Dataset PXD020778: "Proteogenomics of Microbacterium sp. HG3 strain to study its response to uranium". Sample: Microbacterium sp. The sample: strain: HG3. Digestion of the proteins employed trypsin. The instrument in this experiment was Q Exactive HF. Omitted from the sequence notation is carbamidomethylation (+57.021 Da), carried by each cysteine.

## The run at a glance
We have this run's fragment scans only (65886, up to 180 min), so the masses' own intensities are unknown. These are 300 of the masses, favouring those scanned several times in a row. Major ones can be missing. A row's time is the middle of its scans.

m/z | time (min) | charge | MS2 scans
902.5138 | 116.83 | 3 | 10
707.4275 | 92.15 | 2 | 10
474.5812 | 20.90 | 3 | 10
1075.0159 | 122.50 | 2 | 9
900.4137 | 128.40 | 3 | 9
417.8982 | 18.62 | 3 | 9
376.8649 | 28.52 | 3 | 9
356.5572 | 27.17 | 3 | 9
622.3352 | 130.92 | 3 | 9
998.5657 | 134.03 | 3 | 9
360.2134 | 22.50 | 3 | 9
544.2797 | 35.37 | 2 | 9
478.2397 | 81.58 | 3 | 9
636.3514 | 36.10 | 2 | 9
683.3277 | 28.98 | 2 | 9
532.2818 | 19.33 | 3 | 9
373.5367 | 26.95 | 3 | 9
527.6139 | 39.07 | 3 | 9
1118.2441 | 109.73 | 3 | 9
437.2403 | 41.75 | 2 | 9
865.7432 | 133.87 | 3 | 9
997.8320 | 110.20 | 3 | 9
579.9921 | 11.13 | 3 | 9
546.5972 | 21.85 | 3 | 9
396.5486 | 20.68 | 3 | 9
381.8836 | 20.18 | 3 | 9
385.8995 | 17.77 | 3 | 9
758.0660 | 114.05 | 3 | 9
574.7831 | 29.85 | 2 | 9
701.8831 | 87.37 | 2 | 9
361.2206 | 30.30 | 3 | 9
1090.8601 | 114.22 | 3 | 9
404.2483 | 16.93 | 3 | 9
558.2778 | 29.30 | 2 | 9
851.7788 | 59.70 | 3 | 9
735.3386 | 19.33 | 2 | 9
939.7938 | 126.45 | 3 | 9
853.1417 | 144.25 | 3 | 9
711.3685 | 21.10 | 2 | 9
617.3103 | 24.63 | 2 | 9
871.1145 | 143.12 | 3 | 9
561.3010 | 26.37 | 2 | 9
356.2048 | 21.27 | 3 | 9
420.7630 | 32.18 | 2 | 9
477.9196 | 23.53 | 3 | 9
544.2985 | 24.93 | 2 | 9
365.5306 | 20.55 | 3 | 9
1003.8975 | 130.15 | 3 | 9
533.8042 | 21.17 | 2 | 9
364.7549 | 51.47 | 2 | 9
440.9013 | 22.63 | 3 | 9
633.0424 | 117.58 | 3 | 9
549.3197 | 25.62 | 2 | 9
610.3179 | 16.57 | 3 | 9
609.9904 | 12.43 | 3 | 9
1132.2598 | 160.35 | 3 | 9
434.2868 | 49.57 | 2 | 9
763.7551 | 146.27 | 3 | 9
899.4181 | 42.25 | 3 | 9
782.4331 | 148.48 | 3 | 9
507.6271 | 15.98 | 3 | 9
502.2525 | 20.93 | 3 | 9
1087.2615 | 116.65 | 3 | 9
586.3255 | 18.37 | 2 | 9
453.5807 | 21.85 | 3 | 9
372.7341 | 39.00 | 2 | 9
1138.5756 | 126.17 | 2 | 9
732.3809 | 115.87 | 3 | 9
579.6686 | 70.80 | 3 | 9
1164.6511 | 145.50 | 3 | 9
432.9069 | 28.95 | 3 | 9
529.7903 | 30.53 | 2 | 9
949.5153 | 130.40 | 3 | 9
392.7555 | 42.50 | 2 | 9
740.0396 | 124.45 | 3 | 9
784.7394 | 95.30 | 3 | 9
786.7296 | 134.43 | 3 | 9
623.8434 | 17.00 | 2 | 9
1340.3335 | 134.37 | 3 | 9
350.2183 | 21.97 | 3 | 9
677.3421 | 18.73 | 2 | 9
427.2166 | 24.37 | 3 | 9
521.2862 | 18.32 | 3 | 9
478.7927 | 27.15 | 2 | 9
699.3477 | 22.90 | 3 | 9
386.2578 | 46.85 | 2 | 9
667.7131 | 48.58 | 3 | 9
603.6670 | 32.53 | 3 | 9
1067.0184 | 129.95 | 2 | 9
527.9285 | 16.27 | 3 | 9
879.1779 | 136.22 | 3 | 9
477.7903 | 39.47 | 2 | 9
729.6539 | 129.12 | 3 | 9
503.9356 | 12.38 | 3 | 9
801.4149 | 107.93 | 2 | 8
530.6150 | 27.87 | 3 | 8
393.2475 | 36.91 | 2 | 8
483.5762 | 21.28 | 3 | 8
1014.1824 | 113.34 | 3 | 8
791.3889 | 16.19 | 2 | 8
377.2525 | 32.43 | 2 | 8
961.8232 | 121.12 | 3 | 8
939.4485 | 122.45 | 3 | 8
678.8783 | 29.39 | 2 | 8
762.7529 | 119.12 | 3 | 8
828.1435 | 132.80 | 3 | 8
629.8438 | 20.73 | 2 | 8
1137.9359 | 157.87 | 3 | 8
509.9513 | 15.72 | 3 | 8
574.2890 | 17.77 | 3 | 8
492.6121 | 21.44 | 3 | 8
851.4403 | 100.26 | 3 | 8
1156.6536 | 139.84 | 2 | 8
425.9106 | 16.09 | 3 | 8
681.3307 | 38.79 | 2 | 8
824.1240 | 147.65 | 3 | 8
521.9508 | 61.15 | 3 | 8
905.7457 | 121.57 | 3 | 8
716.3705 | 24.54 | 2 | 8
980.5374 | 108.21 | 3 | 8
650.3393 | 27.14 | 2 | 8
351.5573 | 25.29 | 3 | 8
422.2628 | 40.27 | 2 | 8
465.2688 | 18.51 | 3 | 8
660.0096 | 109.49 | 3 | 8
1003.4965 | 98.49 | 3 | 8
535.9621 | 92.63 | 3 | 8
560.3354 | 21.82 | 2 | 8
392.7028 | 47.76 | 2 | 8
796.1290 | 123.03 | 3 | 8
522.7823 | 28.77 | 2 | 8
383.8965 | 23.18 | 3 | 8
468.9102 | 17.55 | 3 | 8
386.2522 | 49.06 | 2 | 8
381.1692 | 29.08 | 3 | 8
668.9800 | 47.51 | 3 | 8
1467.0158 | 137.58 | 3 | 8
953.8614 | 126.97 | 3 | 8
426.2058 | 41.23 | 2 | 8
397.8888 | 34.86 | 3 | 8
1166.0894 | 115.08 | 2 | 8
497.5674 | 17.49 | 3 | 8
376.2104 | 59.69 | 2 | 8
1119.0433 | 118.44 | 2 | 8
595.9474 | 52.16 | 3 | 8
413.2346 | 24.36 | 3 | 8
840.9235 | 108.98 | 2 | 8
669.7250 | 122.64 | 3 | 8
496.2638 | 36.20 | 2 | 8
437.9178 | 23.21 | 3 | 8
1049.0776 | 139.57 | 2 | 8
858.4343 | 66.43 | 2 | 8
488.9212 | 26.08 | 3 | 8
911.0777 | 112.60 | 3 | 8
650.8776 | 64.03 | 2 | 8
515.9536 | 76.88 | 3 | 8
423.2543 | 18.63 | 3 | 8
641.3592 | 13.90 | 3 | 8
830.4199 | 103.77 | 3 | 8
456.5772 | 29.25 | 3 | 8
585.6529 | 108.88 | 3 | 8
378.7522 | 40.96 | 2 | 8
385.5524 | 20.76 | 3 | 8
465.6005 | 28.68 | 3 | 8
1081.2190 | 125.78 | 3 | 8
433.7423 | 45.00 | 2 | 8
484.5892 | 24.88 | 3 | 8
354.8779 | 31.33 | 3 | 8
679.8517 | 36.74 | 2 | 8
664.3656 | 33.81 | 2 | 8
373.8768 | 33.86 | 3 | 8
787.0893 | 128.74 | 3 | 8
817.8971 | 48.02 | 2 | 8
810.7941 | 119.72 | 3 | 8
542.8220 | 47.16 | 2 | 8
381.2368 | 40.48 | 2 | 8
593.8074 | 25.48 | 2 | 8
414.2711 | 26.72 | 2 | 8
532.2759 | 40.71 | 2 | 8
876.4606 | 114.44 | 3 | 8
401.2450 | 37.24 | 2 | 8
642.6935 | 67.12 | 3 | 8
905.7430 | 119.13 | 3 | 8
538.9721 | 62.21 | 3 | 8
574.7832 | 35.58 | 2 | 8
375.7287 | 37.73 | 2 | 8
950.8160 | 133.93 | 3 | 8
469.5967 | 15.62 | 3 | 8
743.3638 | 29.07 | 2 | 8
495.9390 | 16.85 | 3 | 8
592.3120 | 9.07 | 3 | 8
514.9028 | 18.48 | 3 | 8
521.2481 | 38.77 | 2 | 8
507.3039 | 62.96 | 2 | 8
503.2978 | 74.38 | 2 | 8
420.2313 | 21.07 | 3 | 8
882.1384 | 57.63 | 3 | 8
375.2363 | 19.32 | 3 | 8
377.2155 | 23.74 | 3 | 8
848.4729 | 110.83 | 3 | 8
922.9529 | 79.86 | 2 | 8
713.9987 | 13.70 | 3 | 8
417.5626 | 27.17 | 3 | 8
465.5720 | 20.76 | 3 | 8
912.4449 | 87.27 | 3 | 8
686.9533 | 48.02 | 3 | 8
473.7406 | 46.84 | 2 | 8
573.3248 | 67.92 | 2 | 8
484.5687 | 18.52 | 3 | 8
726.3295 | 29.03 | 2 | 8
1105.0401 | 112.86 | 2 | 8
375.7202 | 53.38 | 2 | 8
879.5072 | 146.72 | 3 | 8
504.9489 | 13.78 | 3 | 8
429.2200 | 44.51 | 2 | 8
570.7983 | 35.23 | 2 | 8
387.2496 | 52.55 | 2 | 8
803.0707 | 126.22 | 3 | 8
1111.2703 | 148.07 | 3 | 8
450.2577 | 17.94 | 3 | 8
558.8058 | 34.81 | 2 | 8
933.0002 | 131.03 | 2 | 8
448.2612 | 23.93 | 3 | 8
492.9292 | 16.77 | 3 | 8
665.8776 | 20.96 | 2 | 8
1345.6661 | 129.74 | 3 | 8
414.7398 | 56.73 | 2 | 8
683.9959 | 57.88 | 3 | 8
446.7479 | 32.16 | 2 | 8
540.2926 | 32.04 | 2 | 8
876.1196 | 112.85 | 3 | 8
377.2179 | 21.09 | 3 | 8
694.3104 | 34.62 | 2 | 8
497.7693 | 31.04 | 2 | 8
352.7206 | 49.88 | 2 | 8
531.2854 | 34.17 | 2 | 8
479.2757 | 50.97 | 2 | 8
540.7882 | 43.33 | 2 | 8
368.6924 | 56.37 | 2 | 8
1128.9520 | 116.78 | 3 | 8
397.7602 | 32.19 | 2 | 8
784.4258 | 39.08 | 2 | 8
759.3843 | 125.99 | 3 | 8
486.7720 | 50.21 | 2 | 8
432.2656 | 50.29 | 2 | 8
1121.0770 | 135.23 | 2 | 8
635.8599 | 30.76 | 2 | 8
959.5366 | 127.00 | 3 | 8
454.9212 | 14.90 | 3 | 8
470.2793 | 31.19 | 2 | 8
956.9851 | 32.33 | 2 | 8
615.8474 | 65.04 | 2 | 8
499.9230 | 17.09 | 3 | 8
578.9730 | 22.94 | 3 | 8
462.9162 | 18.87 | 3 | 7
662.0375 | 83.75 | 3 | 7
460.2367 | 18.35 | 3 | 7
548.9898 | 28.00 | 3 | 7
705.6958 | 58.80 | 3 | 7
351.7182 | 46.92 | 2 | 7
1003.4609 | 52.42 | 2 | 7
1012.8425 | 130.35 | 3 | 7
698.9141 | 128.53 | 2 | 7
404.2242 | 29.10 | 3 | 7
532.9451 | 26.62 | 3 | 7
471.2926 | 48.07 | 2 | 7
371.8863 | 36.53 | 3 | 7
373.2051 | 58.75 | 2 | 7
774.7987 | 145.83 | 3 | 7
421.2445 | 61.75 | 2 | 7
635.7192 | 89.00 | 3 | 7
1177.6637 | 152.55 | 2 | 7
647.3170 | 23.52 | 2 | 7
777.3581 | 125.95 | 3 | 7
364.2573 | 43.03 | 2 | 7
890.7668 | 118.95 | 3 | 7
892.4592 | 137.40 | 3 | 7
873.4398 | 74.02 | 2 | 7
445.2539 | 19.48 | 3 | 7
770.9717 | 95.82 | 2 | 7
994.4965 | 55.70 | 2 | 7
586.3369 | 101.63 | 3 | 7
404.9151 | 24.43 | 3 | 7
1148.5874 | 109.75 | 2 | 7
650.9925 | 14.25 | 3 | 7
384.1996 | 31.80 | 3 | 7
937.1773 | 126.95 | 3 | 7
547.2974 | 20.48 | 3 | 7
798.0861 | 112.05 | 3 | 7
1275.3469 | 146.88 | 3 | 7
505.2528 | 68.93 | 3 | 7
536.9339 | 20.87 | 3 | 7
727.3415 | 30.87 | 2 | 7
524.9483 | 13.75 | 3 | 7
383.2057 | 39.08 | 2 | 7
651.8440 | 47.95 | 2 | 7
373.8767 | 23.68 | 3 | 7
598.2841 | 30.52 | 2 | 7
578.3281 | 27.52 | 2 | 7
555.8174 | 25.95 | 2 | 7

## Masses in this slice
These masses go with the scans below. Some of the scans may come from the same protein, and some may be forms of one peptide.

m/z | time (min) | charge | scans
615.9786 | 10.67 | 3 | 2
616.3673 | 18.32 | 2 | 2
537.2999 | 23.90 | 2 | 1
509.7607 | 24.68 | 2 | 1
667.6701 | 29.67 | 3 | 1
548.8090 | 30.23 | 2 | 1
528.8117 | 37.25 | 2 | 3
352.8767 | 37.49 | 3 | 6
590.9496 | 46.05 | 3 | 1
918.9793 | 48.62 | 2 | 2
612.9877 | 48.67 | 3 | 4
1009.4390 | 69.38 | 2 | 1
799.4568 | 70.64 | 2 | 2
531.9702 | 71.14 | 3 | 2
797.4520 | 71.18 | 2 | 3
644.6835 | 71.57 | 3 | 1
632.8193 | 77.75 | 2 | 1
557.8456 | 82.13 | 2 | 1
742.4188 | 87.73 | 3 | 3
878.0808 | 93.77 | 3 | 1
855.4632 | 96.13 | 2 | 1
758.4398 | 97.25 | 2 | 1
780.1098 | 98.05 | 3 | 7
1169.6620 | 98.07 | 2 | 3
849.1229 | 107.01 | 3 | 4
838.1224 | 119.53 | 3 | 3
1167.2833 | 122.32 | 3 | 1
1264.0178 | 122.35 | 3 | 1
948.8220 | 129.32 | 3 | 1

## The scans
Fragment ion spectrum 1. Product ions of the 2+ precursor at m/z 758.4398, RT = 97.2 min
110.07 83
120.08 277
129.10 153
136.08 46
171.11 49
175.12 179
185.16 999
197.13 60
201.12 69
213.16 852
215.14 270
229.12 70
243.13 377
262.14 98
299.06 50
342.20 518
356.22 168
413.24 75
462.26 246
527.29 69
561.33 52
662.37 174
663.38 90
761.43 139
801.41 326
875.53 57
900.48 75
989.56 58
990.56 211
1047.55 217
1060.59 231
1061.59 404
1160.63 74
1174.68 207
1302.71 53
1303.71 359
Best match: LVEIADLVTVSIDK selected as M+1
Confidence: 90%
Source protein: Phosphate-specific transport system accessory protein PhoU (MLI01_05350, A0A4Y4B596, Microbacterium maritypicum)
Ions assigned: y2 at 262.14, y4 at 462.26, y5 at 561.33, y6 at 662.37, y7 at 761.43, y9 at 989.56, y10 at 1060.59, y12 at 1302.71, b2 at 213.16, b3 at 342.20, y1-H2O at 129.10, a2 at 185.16, internal-VT at 201.12, internal-EI-CO at 215.14, internal-VE at 229.12, internal-EI at 243.13, internal-VEIA at 413.24, y9 iso1 at 990.56, y10 iso1 at 1061.59, y12 iso1 at 1303.71

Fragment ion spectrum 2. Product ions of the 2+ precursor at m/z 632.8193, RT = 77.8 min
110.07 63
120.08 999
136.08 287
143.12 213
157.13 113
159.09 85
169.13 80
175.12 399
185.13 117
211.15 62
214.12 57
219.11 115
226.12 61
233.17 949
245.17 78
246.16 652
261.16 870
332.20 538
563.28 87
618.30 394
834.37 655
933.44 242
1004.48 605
Best match: LFAVTDWADAR
Confidence: 99%
Ions assigned: y1 at 175.12, y2 at 246.16, y5 at 618.30, y7 at 834.37, y8 at 933.44, y9 at 1004.48, b2 at 261.16, b3 at 332.20, a2 at 233.17, internal-FA at 219.11, Imm-F at 120.08, Imm-W at 159.09

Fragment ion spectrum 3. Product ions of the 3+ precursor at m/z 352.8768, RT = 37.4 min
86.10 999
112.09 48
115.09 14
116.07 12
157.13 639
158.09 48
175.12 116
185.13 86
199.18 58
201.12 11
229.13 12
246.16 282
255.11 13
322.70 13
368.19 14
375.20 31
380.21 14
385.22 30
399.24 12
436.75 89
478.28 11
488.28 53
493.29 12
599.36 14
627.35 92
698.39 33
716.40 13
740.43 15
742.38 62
Best match: ALLDRLEAR
Confidence: 99%
Ions assigned: y1 at 175.12, y2 at 246.16, y3 at 375.20, y4 at 488.28, y5²⁺ at 322.70, y6²⁺ at 380.21, y7²⁺ at 436.75, y8²⁺ at 493.29, b2 at 185.13, y1-NH3 at 158.09, y2-NH3 at 229.13, y6-NH3 at 742.38, a2 at 157.13, internal-LDR at 385.22, internal-RLE at 399.24, Imm-L/I at 86.10, Imm-R-NH3 at 112.09

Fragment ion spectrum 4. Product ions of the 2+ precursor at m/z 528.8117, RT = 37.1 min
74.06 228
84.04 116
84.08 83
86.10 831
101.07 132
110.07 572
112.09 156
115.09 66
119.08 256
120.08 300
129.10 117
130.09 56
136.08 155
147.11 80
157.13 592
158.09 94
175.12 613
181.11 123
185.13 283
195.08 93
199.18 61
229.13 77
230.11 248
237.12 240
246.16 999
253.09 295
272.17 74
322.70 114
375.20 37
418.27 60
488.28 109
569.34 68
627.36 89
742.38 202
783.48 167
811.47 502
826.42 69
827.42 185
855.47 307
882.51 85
The same neutral mass as scan 3, in a different charge state and at about the same time. Shared peaks include that scan's b2, y1, y2, y3, y4 and y5²⁺.
Best match: ALLDRLEAR
Confidence: 99%
Ions assigned: y1 at 175.12, y2 at 246.16, y3 at 375.20, y4 at 488.28, y5²⁺ at 322.70, b2 at 185.13, b5 at 569.34, b7 at 811.47, b8 at 882.51, y1-NH3 at 158.09, y2-NH3 at 229.13, y5-NH3 at 627.36, y6-NH3 at 742.38, y7-NH3 at 855.47, a2 at 157.13, a7 at 783.48, Imm-E-H2O at 84.04, Imm-L/I at 86.10, Imm-R-NH3 at 112.09

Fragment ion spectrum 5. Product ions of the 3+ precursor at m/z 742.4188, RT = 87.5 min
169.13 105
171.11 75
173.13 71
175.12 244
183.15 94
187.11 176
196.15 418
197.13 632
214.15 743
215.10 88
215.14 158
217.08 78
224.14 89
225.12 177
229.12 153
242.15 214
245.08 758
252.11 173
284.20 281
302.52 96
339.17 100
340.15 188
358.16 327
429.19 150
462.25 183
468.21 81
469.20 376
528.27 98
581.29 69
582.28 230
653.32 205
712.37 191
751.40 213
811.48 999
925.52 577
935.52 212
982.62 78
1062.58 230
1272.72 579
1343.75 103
Best match: QIDELAVLAPLHNPANLAGIR
Confidence: 90%
Ions assigned: y1 at 175.12, y8 at 811.48, y9 at 925.52, y10 at 1062.58, y12 at 1272.72, y13 at 1343.75, b2 at 242.15, b2-H2O at 224.14, b2-NH3 at 225.12, b3-H2O at 339.17, b3-NH3 at 340.15, b4-H2O at 468.21, b4-NH3 at 469.20, b5-H2O at 581.29, b5-NH3 at 582.28, b7-H2O at 751.40, b9-H2O at 935.52, a2 at 214.15, internal-AV at 171.11, internal-DE-CO at 217.08, internal-ID at 229.12, internal-DE at 245.08, internal-HN at 252.11, internal-LAV at 284.20, internal-IDE at 358.16, internal-DELA at 429.19, internal-PLHN at 462.25

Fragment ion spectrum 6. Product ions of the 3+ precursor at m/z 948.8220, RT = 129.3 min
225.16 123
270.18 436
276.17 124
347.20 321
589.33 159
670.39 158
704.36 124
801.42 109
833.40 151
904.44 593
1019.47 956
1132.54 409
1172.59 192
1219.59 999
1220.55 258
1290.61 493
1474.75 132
Best match: VAVPFGVTDLAQTAALASLDAEDELATR
Confidence: 90%
Ions assigned: y2 at 276.17, y3 at 347.20, y5 at 589.33, y6 at 704.36, y7 at 833.40, y8 at 904.44, y9 at 1019.47, y10 at 1132.54, y11 at 1219.59, y12 at 1290.61, y14 at 1474.75, b3 at 270.18, b7 at 670.39

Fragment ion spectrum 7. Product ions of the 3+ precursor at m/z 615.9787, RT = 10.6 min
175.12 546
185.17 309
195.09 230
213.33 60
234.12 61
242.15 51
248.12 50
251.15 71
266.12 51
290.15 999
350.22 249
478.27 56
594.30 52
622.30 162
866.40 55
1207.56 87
Best match: VLHGALQDEPQRPDDR
Confidence: 90%
Ions assigned: y1 at 175.12, y2 at 290.15, b3 at 350.22, b5 at 478.27, y7-NH3 at 866.40, a2 at 185.17, internal-HG at 195.09, internal-LQ at 242.15, internal-LH at 251.15, internal-HGA at 266.12, internal-PQRPD at 594.30

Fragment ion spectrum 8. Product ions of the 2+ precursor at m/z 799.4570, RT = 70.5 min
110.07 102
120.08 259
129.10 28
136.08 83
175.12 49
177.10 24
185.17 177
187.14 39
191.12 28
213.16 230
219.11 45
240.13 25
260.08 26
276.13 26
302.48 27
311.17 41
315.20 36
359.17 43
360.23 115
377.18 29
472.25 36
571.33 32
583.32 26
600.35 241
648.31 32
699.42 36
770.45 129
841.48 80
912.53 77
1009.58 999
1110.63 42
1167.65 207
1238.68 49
Best match: LVFAGTPAAAVPSLQR
Confidence: 99%
Ions assigned: y1 at 175.12, y5 at 600.35, y6 at 699.42, y7 at 770.45, y8 at 841.48, y9 at 912.53, y10 at 1009.58, y11 at 1110.63, y12 at 1167.65, y13 at 1238.68, b2 at 213.16, b3 at 360.23, y5-NH3 at 583.32, b6-H2O at 571.33, a2 at 185.17, internal-FA-CO at 191.12, internal-FA at 219.11, internal-PAA at 240.13, internal-FAG at 276.13, internal-PAAA at 311.17, internal-FAGT at 377.18, Imm-F at 120.08

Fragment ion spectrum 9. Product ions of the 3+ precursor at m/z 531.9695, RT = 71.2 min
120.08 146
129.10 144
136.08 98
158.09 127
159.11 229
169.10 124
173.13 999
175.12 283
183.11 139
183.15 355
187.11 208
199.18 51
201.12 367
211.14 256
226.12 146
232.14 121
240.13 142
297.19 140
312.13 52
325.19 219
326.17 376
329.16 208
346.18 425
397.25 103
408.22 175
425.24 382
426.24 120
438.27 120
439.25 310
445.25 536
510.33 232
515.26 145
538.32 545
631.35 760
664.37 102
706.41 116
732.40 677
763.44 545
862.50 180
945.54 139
Best match: LPIDVPAGVTVSVNGR
Confidence: 99%
Ions assigned: y1 at 175.12, y2 at 232.14, y3 at 346.18, y4 at 445.25, y6 at 631.35, y7 at 732.40, b2 at 211.14, b4 at 439.25, b5 at 538.32, b7 at 706.41, b8 at 763.44, b9 at 862.50, y1-NH3 at 158.09, y3-NH3 at 329.16, y5-NH3 at 515.26, b10-H2O at 945.54, a2 at 183.15, a5 at 510.33, internal-VS-CO at 159.11, internal-PA at 169.10, internal-VT-CO at 173.13, internal-VT-H2O at 183.11, internal-VS at 187.11, internal-VT at 201.12, internal-PAG at 226.12, internal-VPAG at 325.19, internal-PID at 326.17, internal-PIDV at 425.24, internal-PAGVT at 426.24

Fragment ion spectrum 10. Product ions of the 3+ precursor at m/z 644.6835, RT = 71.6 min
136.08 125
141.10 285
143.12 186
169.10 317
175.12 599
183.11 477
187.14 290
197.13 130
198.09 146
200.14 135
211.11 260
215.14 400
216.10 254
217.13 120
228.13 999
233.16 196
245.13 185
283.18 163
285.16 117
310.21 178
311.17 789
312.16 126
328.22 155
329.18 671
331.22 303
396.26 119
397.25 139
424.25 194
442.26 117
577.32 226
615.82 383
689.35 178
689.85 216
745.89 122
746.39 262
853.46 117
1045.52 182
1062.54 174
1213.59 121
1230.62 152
Best match: LNTLLFPAPSAEFAERR
Confidence: 99%
Ions assigned: y1 at 175.12, y2 at 331.22, y9 at 1062.54, y11 at 1230.62, y11²⁺ at 615.82, y12²⁺ at 689.35, y13²⁺ at 745.89, b2 at 228.13, b3 at 329.18, b4 at 442.26, y9-NH3 at 1045.52, y11-NH3 at 1213.59, b2-NH3 at 211.11, b3-H2O at 311.17, b3-NH3 at 312.16, b4-H2O at 424.25, a2 at 200.14, internal-PA-CO at 141.10, internal-PA at 169.10, internal-TL-CO at 187.14, internal-TL-H2O at 197.13, internal-NT-H2O at 198.09, internal-TL at 215.14, internal-NT at 216.10, internal-FP-CO at 217.13, internal-FP at 245.13, internal-TLL-H2O at 310.21, internal-TLL at 328.22, y12²⁺ iso1 at 689.85

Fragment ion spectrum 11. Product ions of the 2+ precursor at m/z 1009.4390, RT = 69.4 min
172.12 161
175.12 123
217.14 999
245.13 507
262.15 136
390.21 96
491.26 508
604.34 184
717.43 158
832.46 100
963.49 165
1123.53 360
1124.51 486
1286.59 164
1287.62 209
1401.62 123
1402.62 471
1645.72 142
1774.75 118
Best match: MIENEDYCMDIITQSR
Confidence: 99%
Ions assigned: y1 at 175.12, y2 at 262.15, y3 at 390.21, y4 at 491.26, y5 at 604.34, y6 at 717.43, y7 at 832.46, y8 at 963.49, y9 at 1123.53, y10 at 1286.59, y11 at 1401.62, b2 at 245.13, a2 at 217.14

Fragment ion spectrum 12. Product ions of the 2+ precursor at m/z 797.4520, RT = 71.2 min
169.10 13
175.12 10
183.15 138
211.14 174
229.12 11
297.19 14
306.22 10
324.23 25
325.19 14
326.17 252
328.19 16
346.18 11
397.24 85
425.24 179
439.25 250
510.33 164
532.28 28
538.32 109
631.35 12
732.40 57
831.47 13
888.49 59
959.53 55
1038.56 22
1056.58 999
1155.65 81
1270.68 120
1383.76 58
The same neutral mass as scan 9, in a different charge state and at about the same time. The peaks in common include that scan's b2, b4, b5, y1, y3, y6 and y7.
Best match: LPIDVPAGVTVSVNGR
Confidence: 99%
Ions assigned: y1 at 175.12, y3 at 346.18, y5 at 532.28, y6 at 631.35, y7 at 732.40, y8 at 831.47, y9 at 888.49, y10 at 959.53, y11 at 1056.58, y12 at 1155.65, y13 at 1270.68, y14 at 1383.76, b2 at 211.14, b3 at 324.23, b4 at 439.25, b5 at 538.32, y11-H2O at 1038.56, b3-H2O at 306.22, a2 at 183.15, a5 at 510.33, internal-PA at 169.10, internal-ID at 229.12, internal-VPAG at 325.19, internal-PID at 326.17, internal-IDV at 328.19, internal-PIDV at 425.24

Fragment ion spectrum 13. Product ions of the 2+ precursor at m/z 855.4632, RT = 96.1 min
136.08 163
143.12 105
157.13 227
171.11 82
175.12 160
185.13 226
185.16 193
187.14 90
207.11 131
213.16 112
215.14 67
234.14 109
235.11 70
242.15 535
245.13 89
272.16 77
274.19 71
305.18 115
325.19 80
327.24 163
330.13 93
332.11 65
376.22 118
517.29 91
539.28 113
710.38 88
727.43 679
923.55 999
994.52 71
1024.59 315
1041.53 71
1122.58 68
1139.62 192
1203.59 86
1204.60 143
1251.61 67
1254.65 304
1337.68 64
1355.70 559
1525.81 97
Best match: ALGLTDDTPVPLGWVR
Confidence: 99%
Ions assigned: y1 at 175.12, y2 at 274.19, y4 at 517.29, y6 at 727.43, y8 at 923.55, y9 at 1024.59, y10 at 1139.62, y11 at 1254.65, y12 at 1355.70, y14 at 1525.81, b2 at 185.13, b3 at 242.15, y12-H2O at 1337.68, a2 at 157.13, internal-LG-CO at 143.12, internal-LG at 171.11, internal-LT-CO at 187.14, internal-LT at 215.14, internal-GLT at 272.16, internal-TDD at 332.11

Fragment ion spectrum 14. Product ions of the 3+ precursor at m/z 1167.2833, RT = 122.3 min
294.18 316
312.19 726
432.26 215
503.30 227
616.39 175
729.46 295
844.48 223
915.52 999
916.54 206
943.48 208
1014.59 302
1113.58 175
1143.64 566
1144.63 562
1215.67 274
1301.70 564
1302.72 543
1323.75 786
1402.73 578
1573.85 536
Best match: ITPLTAENGEFVLRDDGVGLTSAEVADLLATVGR
Confidence: 90%
Ions assigned: y4 at 432.26, y5 at 503.30, y6 at 616.39, y7 at 729.46, y8 at 844.48, y9 at 915.52, y10 at 1014.59, y11 at 1143.64, y13 at 1301.70, y14 at 1402.73, b3 at 312.19, b3-H2O at 294.18

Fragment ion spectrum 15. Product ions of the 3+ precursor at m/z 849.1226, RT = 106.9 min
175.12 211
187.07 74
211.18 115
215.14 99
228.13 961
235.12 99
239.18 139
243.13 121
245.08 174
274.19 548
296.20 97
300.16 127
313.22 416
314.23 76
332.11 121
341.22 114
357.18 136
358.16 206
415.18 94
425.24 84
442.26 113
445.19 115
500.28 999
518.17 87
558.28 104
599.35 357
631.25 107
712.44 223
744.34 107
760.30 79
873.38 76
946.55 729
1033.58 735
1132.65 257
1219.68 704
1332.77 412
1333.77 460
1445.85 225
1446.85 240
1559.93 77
Best match: GIGLEDASDELLLSVSPHLVPEVR
Confidence: 99%
Source protein: Argininosuccinate lyase (argH, A0AAD3X464, Microbacterium maritypicum)
Ions assigned: y1 at 175.12, y2 at 274.19, y4 at 500.28, y5 at 599.35, y6 at 712.44, y8 at 946.55, y9 at 1033.58, y10 at 1132.65, y11 at 1219.68, y12 at 1332.77, y13 at 1445.85, b3 at 228.13, b4 at 341.22, a4 at 313.22, internal-DA at 187.07, internal-LE-CO at 215.14, internal-PH at 235.12, internal-LE at 243.13, internal-ED at 245.08, internal-GLE at 300.16, internal-SDE at 332.11, internal-LED at 358.16, internal-GLED at 415.18, internal-VPEV at 425.24, internal-SDEL at 445.19, y12 iso1 at 1333.77, y13 iso1 at 1446.85

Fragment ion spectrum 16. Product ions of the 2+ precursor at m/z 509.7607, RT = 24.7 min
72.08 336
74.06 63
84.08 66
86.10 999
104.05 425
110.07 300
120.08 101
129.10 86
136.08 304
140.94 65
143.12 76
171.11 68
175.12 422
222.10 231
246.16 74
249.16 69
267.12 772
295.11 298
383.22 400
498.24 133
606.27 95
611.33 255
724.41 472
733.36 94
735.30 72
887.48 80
Best match: MYLIDHAR
Confidence: 99%
Source protein: Argininosuccinate lyase (argH, A0AAD3X464, Microbacterium maritypicum)
Ions assigned: y1 at 175.12, y2 at 246.16, y3 at 383.22, y4 at 498.24, y5 at 611.33, y6 at 724.41, y7 at 887.48, b2 at 295.11, a2 at 267.12, Imm-L/I at 86.10, Imm-M at 104.05, Imm-H at 110.07, Imm-Y at 136.08

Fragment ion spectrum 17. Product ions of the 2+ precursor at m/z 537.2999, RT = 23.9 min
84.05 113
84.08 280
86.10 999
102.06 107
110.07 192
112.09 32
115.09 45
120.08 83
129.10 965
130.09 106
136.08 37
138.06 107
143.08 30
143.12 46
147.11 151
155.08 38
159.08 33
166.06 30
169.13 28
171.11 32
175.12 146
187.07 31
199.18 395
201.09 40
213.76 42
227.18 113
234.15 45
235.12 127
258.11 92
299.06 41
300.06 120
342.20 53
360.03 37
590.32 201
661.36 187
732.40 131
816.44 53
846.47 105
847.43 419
Best match: LLDAAGGTTVR
Confidence: 99%
Ions assigned: y1 at 175.12, y6 at 590.32, y7 at 661.36, y8 at 732.40, y9 at 847.43, b2 at 227.18, b3 at 342.20, a2 at 199.18, internal-AA-CO at 115.09, internal-AA at 143.08, internal-GT at 159.08, internal-DA at 187.07, internal-DAA at 258.11, Imm-L/I at 86.10, Imm-R-NH3 at 112.09

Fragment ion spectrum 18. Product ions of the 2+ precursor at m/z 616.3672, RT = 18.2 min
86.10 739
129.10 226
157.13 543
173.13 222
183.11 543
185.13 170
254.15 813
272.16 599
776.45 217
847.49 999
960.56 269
Best match: VATVTATRTRR
Confidence: 25%
Source protein: DNA/RNA helicase (DC432_08645, A0A2T7WHR6, Microbacterium testaceum), if the peptide is right
Ions assigned: y8 at 960.56, b3 at 272.16, b3-H2O at 254.15

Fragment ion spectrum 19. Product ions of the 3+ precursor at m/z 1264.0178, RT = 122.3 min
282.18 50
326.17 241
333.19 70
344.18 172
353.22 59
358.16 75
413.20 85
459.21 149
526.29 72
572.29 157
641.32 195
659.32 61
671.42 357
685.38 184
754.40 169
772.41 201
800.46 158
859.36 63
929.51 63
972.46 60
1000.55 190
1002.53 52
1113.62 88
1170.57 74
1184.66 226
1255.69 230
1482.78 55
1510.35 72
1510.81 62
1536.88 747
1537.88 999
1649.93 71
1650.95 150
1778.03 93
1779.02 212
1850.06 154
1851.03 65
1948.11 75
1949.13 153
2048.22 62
Best match: LTELDLSPANYNGGGQIVVAGALPALAALAEEPLKGTR
Confidence: 90%
Ions assigned: y3 at 333.19, y6 at 671.42, y7 at 800.46, y8 at 929.51, y9 at 1000.55, y10 at 1113.62, y11 at 1184.66, y12 at 1255.69, y15 at 1536.88, y16 at 1649.93, y18 at 1778.03, y20 at 1948.11, b3 at 344.18, b5 at 572.29, b6 at 685.38, b7 at 772.41, b3-H2O at 326.17, b7-H2O at 754.40, internal-ALP at 282.18, internal-ALPA at 353.22, internal-ELD at 358.16, internal-DLSP at 413.20, internal-TELD at 459.21, y15 iso1 at 1537.88, y20 iso1 at 1949.13

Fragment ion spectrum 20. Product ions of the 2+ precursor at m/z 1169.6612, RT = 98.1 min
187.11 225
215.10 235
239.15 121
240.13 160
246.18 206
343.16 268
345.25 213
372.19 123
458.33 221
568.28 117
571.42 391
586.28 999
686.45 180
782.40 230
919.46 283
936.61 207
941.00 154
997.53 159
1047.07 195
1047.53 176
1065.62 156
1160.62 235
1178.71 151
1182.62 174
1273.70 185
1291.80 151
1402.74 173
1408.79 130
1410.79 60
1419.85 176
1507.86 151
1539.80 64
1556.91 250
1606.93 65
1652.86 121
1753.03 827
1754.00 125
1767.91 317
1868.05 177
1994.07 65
Best match: DVQKDPVHQIIEHIDLLVVK
Confidence: 99%
Ions assigned: y2 at 246.18, y3 at 345.25, y4 at 458.33, y5 at 571.42, y6 at 686.45, y9 at 1065.62, y10 at 1178.71, y11 at 1291.80, y12 at 1419.85, y13 at 1556.91, y15 at 1753.03, y16 at 1868.05, b2 at 215.10, b3 at 343.16, b5 at 586.28, b7 at 782.40, b8 at 919.46, b9 at 1047.53, b10 at 1160.62, b11 at 1273.70, b12 at 1402.74, b13 at 1539.80, b14 at 1652.86, b15 at 1767.91, b16²⁺ at 941.00, b17 at 1994.07, b17²⁺ at 997.53, b18²⁺ at 1047.07, b5-H2O at 568.28, a2 at 187.11, internal-QKD at 372.19

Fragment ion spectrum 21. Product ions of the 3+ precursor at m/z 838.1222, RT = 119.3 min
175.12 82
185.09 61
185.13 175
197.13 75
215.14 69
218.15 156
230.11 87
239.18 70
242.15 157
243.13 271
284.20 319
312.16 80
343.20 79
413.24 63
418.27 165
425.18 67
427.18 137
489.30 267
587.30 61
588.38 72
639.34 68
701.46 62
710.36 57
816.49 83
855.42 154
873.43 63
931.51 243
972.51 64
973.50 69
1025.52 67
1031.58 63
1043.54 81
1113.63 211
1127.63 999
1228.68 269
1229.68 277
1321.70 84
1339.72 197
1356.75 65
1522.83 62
Best match: GLLESSGGTAVALQTPVDDLVASLAK
Confidence: 99%
Ions assigned: y2 at 218.15, y4 at 418.27, y5 at 489.30, y6 at 588.38, y7 at 701.46, y8 at 816.49, y9 at 931.51, y11 at 1127.63, y12 at 1228.68, y13 at 1356.75, b3 at 284.20, b4 at 413.24, b6 at 587.30, b10 at 873.43, b11 at 972.51, b12 at 1043.54, y13-NH3 at 1339.72, y15-H2O at 1522.83, b10-H2O at 855.42, b12-H2O at 1025.52, internal-AL at 185.13, internal-PV at 197.13, internal-LE-CO at 215.14, internal-QT at 230.11, internal-LQ at 242.15, internal-LE at 243.13, internal-PVD at 312.16, internal-LQT at 343.20, internal-PVDD at 427.18, internal-PVDDLV at 639.34, b11 iso1 at 973.50, y12 iso1 at 1229.68

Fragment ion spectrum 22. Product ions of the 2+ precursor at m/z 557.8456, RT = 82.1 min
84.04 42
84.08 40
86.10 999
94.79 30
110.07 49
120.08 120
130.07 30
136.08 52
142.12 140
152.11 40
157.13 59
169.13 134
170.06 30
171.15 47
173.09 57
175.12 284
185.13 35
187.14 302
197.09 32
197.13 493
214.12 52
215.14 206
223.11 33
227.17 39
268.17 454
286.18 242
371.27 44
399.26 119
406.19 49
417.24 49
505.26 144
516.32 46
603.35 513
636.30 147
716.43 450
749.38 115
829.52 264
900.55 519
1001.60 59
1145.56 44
Best match: LTALLSVLER
Confidence: 99%
Ions assigned: y1 at 175.12, y4 at 516.32, y5 at 603.35, y6 at 716.43, y7 at 829.52, y8 at 900.55, y9 at 1001.60, b2 at 215.14, b3 at 286.18, b4 at 399.26, b2-H2O at 197.13, b3-H2O at 268.17, a2 at 187.14, internal-AL-CO at 157.13, internal-TA at 173.09, internal-AL at 185.13, Imm-E-H2O at 84.04, Imm-L/I at 86.10

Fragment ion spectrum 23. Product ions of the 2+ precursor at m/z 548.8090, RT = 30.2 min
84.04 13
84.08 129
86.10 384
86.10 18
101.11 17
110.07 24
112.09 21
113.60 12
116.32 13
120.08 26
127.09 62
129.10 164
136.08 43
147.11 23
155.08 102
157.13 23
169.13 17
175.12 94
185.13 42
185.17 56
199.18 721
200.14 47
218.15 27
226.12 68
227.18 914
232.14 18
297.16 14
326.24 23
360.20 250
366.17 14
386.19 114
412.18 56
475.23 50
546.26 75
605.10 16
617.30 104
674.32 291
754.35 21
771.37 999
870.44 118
Best match: LIVPGAADQGR
Confidence: 99%
Ions assigned: y1 at 175.12, y2 at 232.14, y3 at 360.20, y4 at 475.23, y5 at 546.26, y6 at 617.30, y7 at 674.32, y8 at 771.37, y8²⁺ at 386.19, y9 at 870.44, b2 at 227.18, b3 at 326.24, y8-NH3 at 754.35, a2 at 199.18, internal-PG-CO at 127.09, internal-PG at 155.08, internal-PGA at 226.12, internal-PGAA at 297.16, internal-PGAAD at 412.18, Imm-Q-NH3 at 84.04, Imm-L/I at 86.10, Imm-R-NH3 at 112.09

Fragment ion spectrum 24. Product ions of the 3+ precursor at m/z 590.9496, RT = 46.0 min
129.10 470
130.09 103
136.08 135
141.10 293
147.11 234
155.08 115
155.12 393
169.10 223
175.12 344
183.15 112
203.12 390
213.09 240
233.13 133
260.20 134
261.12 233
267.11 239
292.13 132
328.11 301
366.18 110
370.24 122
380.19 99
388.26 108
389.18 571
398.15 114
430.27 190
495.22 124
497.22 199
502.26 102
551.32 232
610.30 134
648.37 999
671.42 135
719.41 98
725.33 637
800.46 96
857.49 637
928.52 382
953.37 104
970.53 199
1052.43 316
Best match: VMEHIDPDDAPYQLK
Confidence: 99%
Ions assigned: y1 at 147.11, y2 at 260.20, y3 at 388.26, y4 at 551.32, y5 at 648.37, y6 at 719.41, b4 at 497.22, b5 at 610.30, b6 at 725.33, b9 at 1052.43, y1-H2O at 129.10, y1-NH3 at 130.09, y3-H2O at 370.24, a2 at 203.12, internal-DPD at 328.11, internal-HID at 366.18, internal-EHI at 380.19, internal-PYQ at 389.18, internal-MEH at 398.15, internal-EHID at 495.22, internal-PYQL at 502.26, Imm-Y at 136.08

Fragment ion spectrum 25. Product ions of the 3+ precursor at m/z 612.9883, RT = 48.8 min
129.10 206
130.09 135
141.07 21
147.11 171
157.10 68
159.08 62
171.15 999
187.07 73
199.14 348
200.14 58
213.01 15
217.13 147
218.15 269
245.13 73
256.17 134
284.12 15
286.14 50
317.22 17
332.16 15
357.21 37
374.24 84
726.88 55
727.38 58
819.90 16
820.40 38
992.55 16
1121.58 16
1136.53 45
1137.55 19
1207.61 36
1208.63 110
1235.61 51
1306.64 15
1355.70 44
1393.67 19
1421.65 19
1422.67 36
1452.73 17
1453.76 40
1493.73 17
Best match: VVGEPFSEERYGIGVAK
Confidence: 99%
Ions assigned: y1 at 147.11, y2 at 218.15, y3 at 317.22, y4 at 374.24, y9 at 992.55, y10 at 1121.58, y11 at 1208.63, y12 at 1355.70, y13 at 1452.73, y13²⁺ at 726.88, y15²⁺ at 819.90, b2 at 199.14, b3 at 256.17, y1-H2O at 129.10, y1-NH3 at 130.09, y2-H2O at 200.14, y4-NH3 at 357.21, a2 at 171.15, internal-VG at 157.10, internal-GE-CO at 159.08, internal-GE at 187.07, internal-PF-CO at 217.13, internal-PF at 245.13, internal-GEP at 284.12, internal-VGE at 286.14, internal-PFS at 332.16, y13²⁺ iso1 at 727.38

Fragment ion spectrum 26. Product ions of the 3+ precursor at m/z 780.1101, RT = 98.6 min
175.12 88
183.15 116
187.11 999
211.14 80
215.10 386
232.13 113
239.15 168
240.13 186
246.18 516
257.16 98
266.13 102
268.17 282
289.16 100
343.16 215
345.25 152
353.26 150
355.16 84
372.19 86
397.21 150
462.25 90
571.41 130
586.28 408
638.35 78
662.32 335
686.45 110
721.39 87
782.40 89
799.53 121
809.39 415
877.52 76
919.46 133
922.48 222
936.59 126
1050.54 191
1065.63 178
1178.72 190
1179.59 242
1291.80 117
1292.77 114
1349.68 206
Same neutral mass as scan 20, in a different charge state. Recurring here: scan 20's b8, y2, y3, y5, y6, y9, y10 and y11.
Best match: DVQKDPVHQIIEHIDLLVVK
Confidence: 99%
Ions assigned: y2 at 246.18, y3 at 345.25, y5 at 571.41, y6 at 686.45, y7 at 799.53, y8 at 936.59, y9 at 1065.63, y10 at 1178.72, y11 at 1291.80, b2 at 215.10, b3 at 343.16, b5 at 586.28, b7 at 782.40, b8 at 919.46, a2 at 187.11, internal-QK at 257.16, internal-HQ at 266.13, internal-QKD at 372.19, internal-PVHQ at 462.25

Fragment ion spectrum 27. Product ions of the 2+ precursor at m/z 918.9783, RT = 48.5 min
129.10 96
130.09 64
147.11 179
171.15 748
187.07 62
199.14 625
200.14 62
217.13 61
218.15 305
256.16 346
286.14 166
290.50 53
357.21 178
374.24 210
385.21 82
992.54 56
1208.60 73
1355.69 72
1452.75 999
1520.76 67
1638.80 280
The same neutral mass as scan 25, at another charge and at about the same time. Shared peaks include that scan's b2, b3, y1, y2, y4, y9, y12 and y13.
Best match: VVGEPFSEERYGIGVAK
Confidence: 99%
Ions assigned: y1 at 147.11, y2 at 218.15, y4 at 374.24, y9 at 992.54, y12 at 1355.69, y13 at 1452.75, y15 at 1638.80, b2 at 199.14, b3 at 256.16, b4 at 385.21, b14 at 1520.76, y1-H2O at 129.10, y1-NH3 at 130.09, y2-H2O at 200.14, y4-NH3 at 357.21, a2 at 171.15, internal-GE at 187.07, internal-VGE at 286.14

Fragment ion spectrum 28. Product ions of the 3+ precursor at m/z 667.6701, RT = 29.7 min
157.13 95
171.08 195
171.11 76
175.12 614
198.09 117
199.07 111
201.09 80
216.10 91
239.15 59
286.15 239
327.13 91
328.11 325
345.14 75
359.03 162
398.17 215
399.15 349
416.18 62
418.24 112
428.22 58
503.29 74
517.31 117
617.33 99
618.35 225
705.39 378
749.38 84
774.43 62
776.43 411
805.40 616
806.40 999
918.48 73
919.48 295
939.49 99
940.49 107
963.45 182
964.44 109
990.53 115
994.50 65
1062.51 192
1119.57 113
Best match: LGEQKYEDVYASTVKDR
Confidence: 99%
Ions assigned: y1 at 175.12, y3 at 418.24, y4 at 517.31, y6 at 705.39, y7 at 776.43, y8 at 939.49, b2 at 171.11, b4 at 428.22, b9 at 1062.51, y8 iso1 at 940.49
Further peaks fit a co-eluting peptide: QSEAIGMNSIQR/2 at m/z 667.33, with b2 at 216.10, b3 at 345.14, b4 at 416.18, y4 at 503.29, y7 at 805.40, y8 at 918.48

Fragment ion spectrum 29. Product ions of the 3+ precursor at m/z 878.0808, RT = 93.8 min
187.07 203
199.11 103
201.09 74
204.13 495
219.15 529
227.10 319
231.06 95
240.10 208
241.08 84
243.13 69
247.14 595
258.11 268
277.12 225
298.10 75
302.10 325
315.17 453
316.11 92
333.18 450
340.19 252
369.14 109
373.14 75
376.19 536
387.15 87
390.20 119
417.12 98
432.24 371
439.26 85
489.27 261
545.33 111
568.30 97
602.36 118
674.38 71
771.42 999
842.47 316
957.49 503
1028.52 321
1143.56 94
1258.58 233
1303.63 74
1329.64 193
Best match: VFELLDAEEQEADDADAPELVEGK
Confidence: 99%
Ions assigned: y2 at 204.13, y3 at 333.18, y4 at 432.24, y5 at 545.33, y6 at 674.38, y7 at 771.42, y8 at 842.47, y9 at 957.49, y10 at 1028.52, y11 at 1143.56, y12 at 1258.58, y13 at 1329.64, b2 at 247.14, b3 at 376.19, b4 at 489.27, b5 at 602.36, b11 at 1303.63, y3-H2O at 315.17, a2 at 219.15, internal-DA at 187.07, internal-PE-CO at 199.11, internal-AE at 201.09, internal-PE at 227.10, internal-DD at 231.06, internal-EQ-H2O at 240.10, internal-EL at 243.13, internal-EQ at 258.11, internal-FE at 277.12, internal-DAE-H2O at 298.10, internal-ADD at 302.10, internal-DAE at 316.11, internal-PEL at 340.19, internal-EEQ-H2O at 369.14, internal-EEQ at 387.15, internal-FEL at 390.20, internal-DDAD at 417.12, internal-PELV at 439.26, internal-PELVE at 568.30

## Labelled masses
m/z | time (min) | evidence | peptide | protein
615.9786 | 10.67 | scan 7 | VLHGALQDEPQRPDDR | -
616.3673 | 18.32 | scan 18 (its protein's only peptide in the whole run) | VATVTATRTRR (only a guess) | DNA/RNA helicase (A0A2T7WHR6), if the peptide is right (rests on one peptide)
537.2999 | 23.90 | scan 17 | LLDAAGGTTVR | -
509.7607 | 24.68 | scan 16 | MYLIDHAR | argH
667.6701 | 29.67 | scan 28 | LGEQKYEDVYASTVKDR | -
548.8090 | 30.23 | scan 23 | LIVPGAADQGR | -
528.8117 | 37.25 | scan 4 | ALLDRLEAR | -
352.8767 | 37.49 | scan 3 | ALLDRLEAR | -
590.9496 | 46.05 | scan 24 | VMEHIDPDDAPYQLK | -
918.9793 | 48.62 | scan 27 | VVGEPFSEERYGIGVAK | -
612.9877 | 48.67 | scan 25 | VVGEPFSEERYGIGVAK | -
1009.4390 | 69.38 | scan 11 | MIENEDYCMDIITQSR | -
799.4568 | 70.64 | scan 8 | LVFAGTPAAAVPSLQR | -
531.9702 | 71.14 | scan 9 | LPIDVPAGVTVSVNGR | -
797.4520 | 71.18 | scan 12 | LPIDVPAGVTVSVNGR | -
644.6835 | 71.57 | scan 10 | LNTLLFPAPSAEFAERR | -
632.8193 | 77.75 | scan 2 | LFAVTDWADAR | -
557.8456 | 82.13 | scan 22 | LTALLSVLER | -
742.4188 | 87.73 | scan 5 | QIDELAVLAPLHNPANLAGIR | -
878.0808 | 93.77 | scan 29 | VFELLDAEEQEADDADAPELVEGK | -
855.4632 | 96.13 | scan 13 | ALGLTDDTPVPLGWVR | -
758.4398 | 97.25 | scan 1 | LVEIADLVTVSIDK selected as M+1 | Phosphate-specific transport system accessory protein PhoU (A0A4Y4B596)
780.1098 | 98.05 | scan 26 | DVQKDPVHQIIEHIDLLVVK | -
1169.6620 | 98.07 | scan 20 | DVQKDPVHQIIEHIDLLVVK | -
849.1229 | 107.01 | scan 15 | GIGLEDASDELLLSVSPHLVPEVR | argH
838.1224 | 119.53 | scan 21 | GLLESSGGTAVALQTPVDDLVASLAK | -
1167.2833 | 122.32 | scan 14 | ITPLTAENGEFVLRDDGVGLTSAEVADLLATVGR | -
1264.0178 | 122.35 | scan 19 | LTELDLSPANYNGGGQIVVAGALPALAALAEEPLKGTR | -
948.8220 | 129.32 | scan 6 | VAVPFGVTDLAQTAALASLDAEDELATR | -

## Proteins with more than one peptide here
- Scans 15 and 16: 2 peptides of Argininosuccinate lyase (argH, A0AAD3X464, Microbacterium maritypicum). These scans cover residues 130-137 and 410-433 of its 476 residues.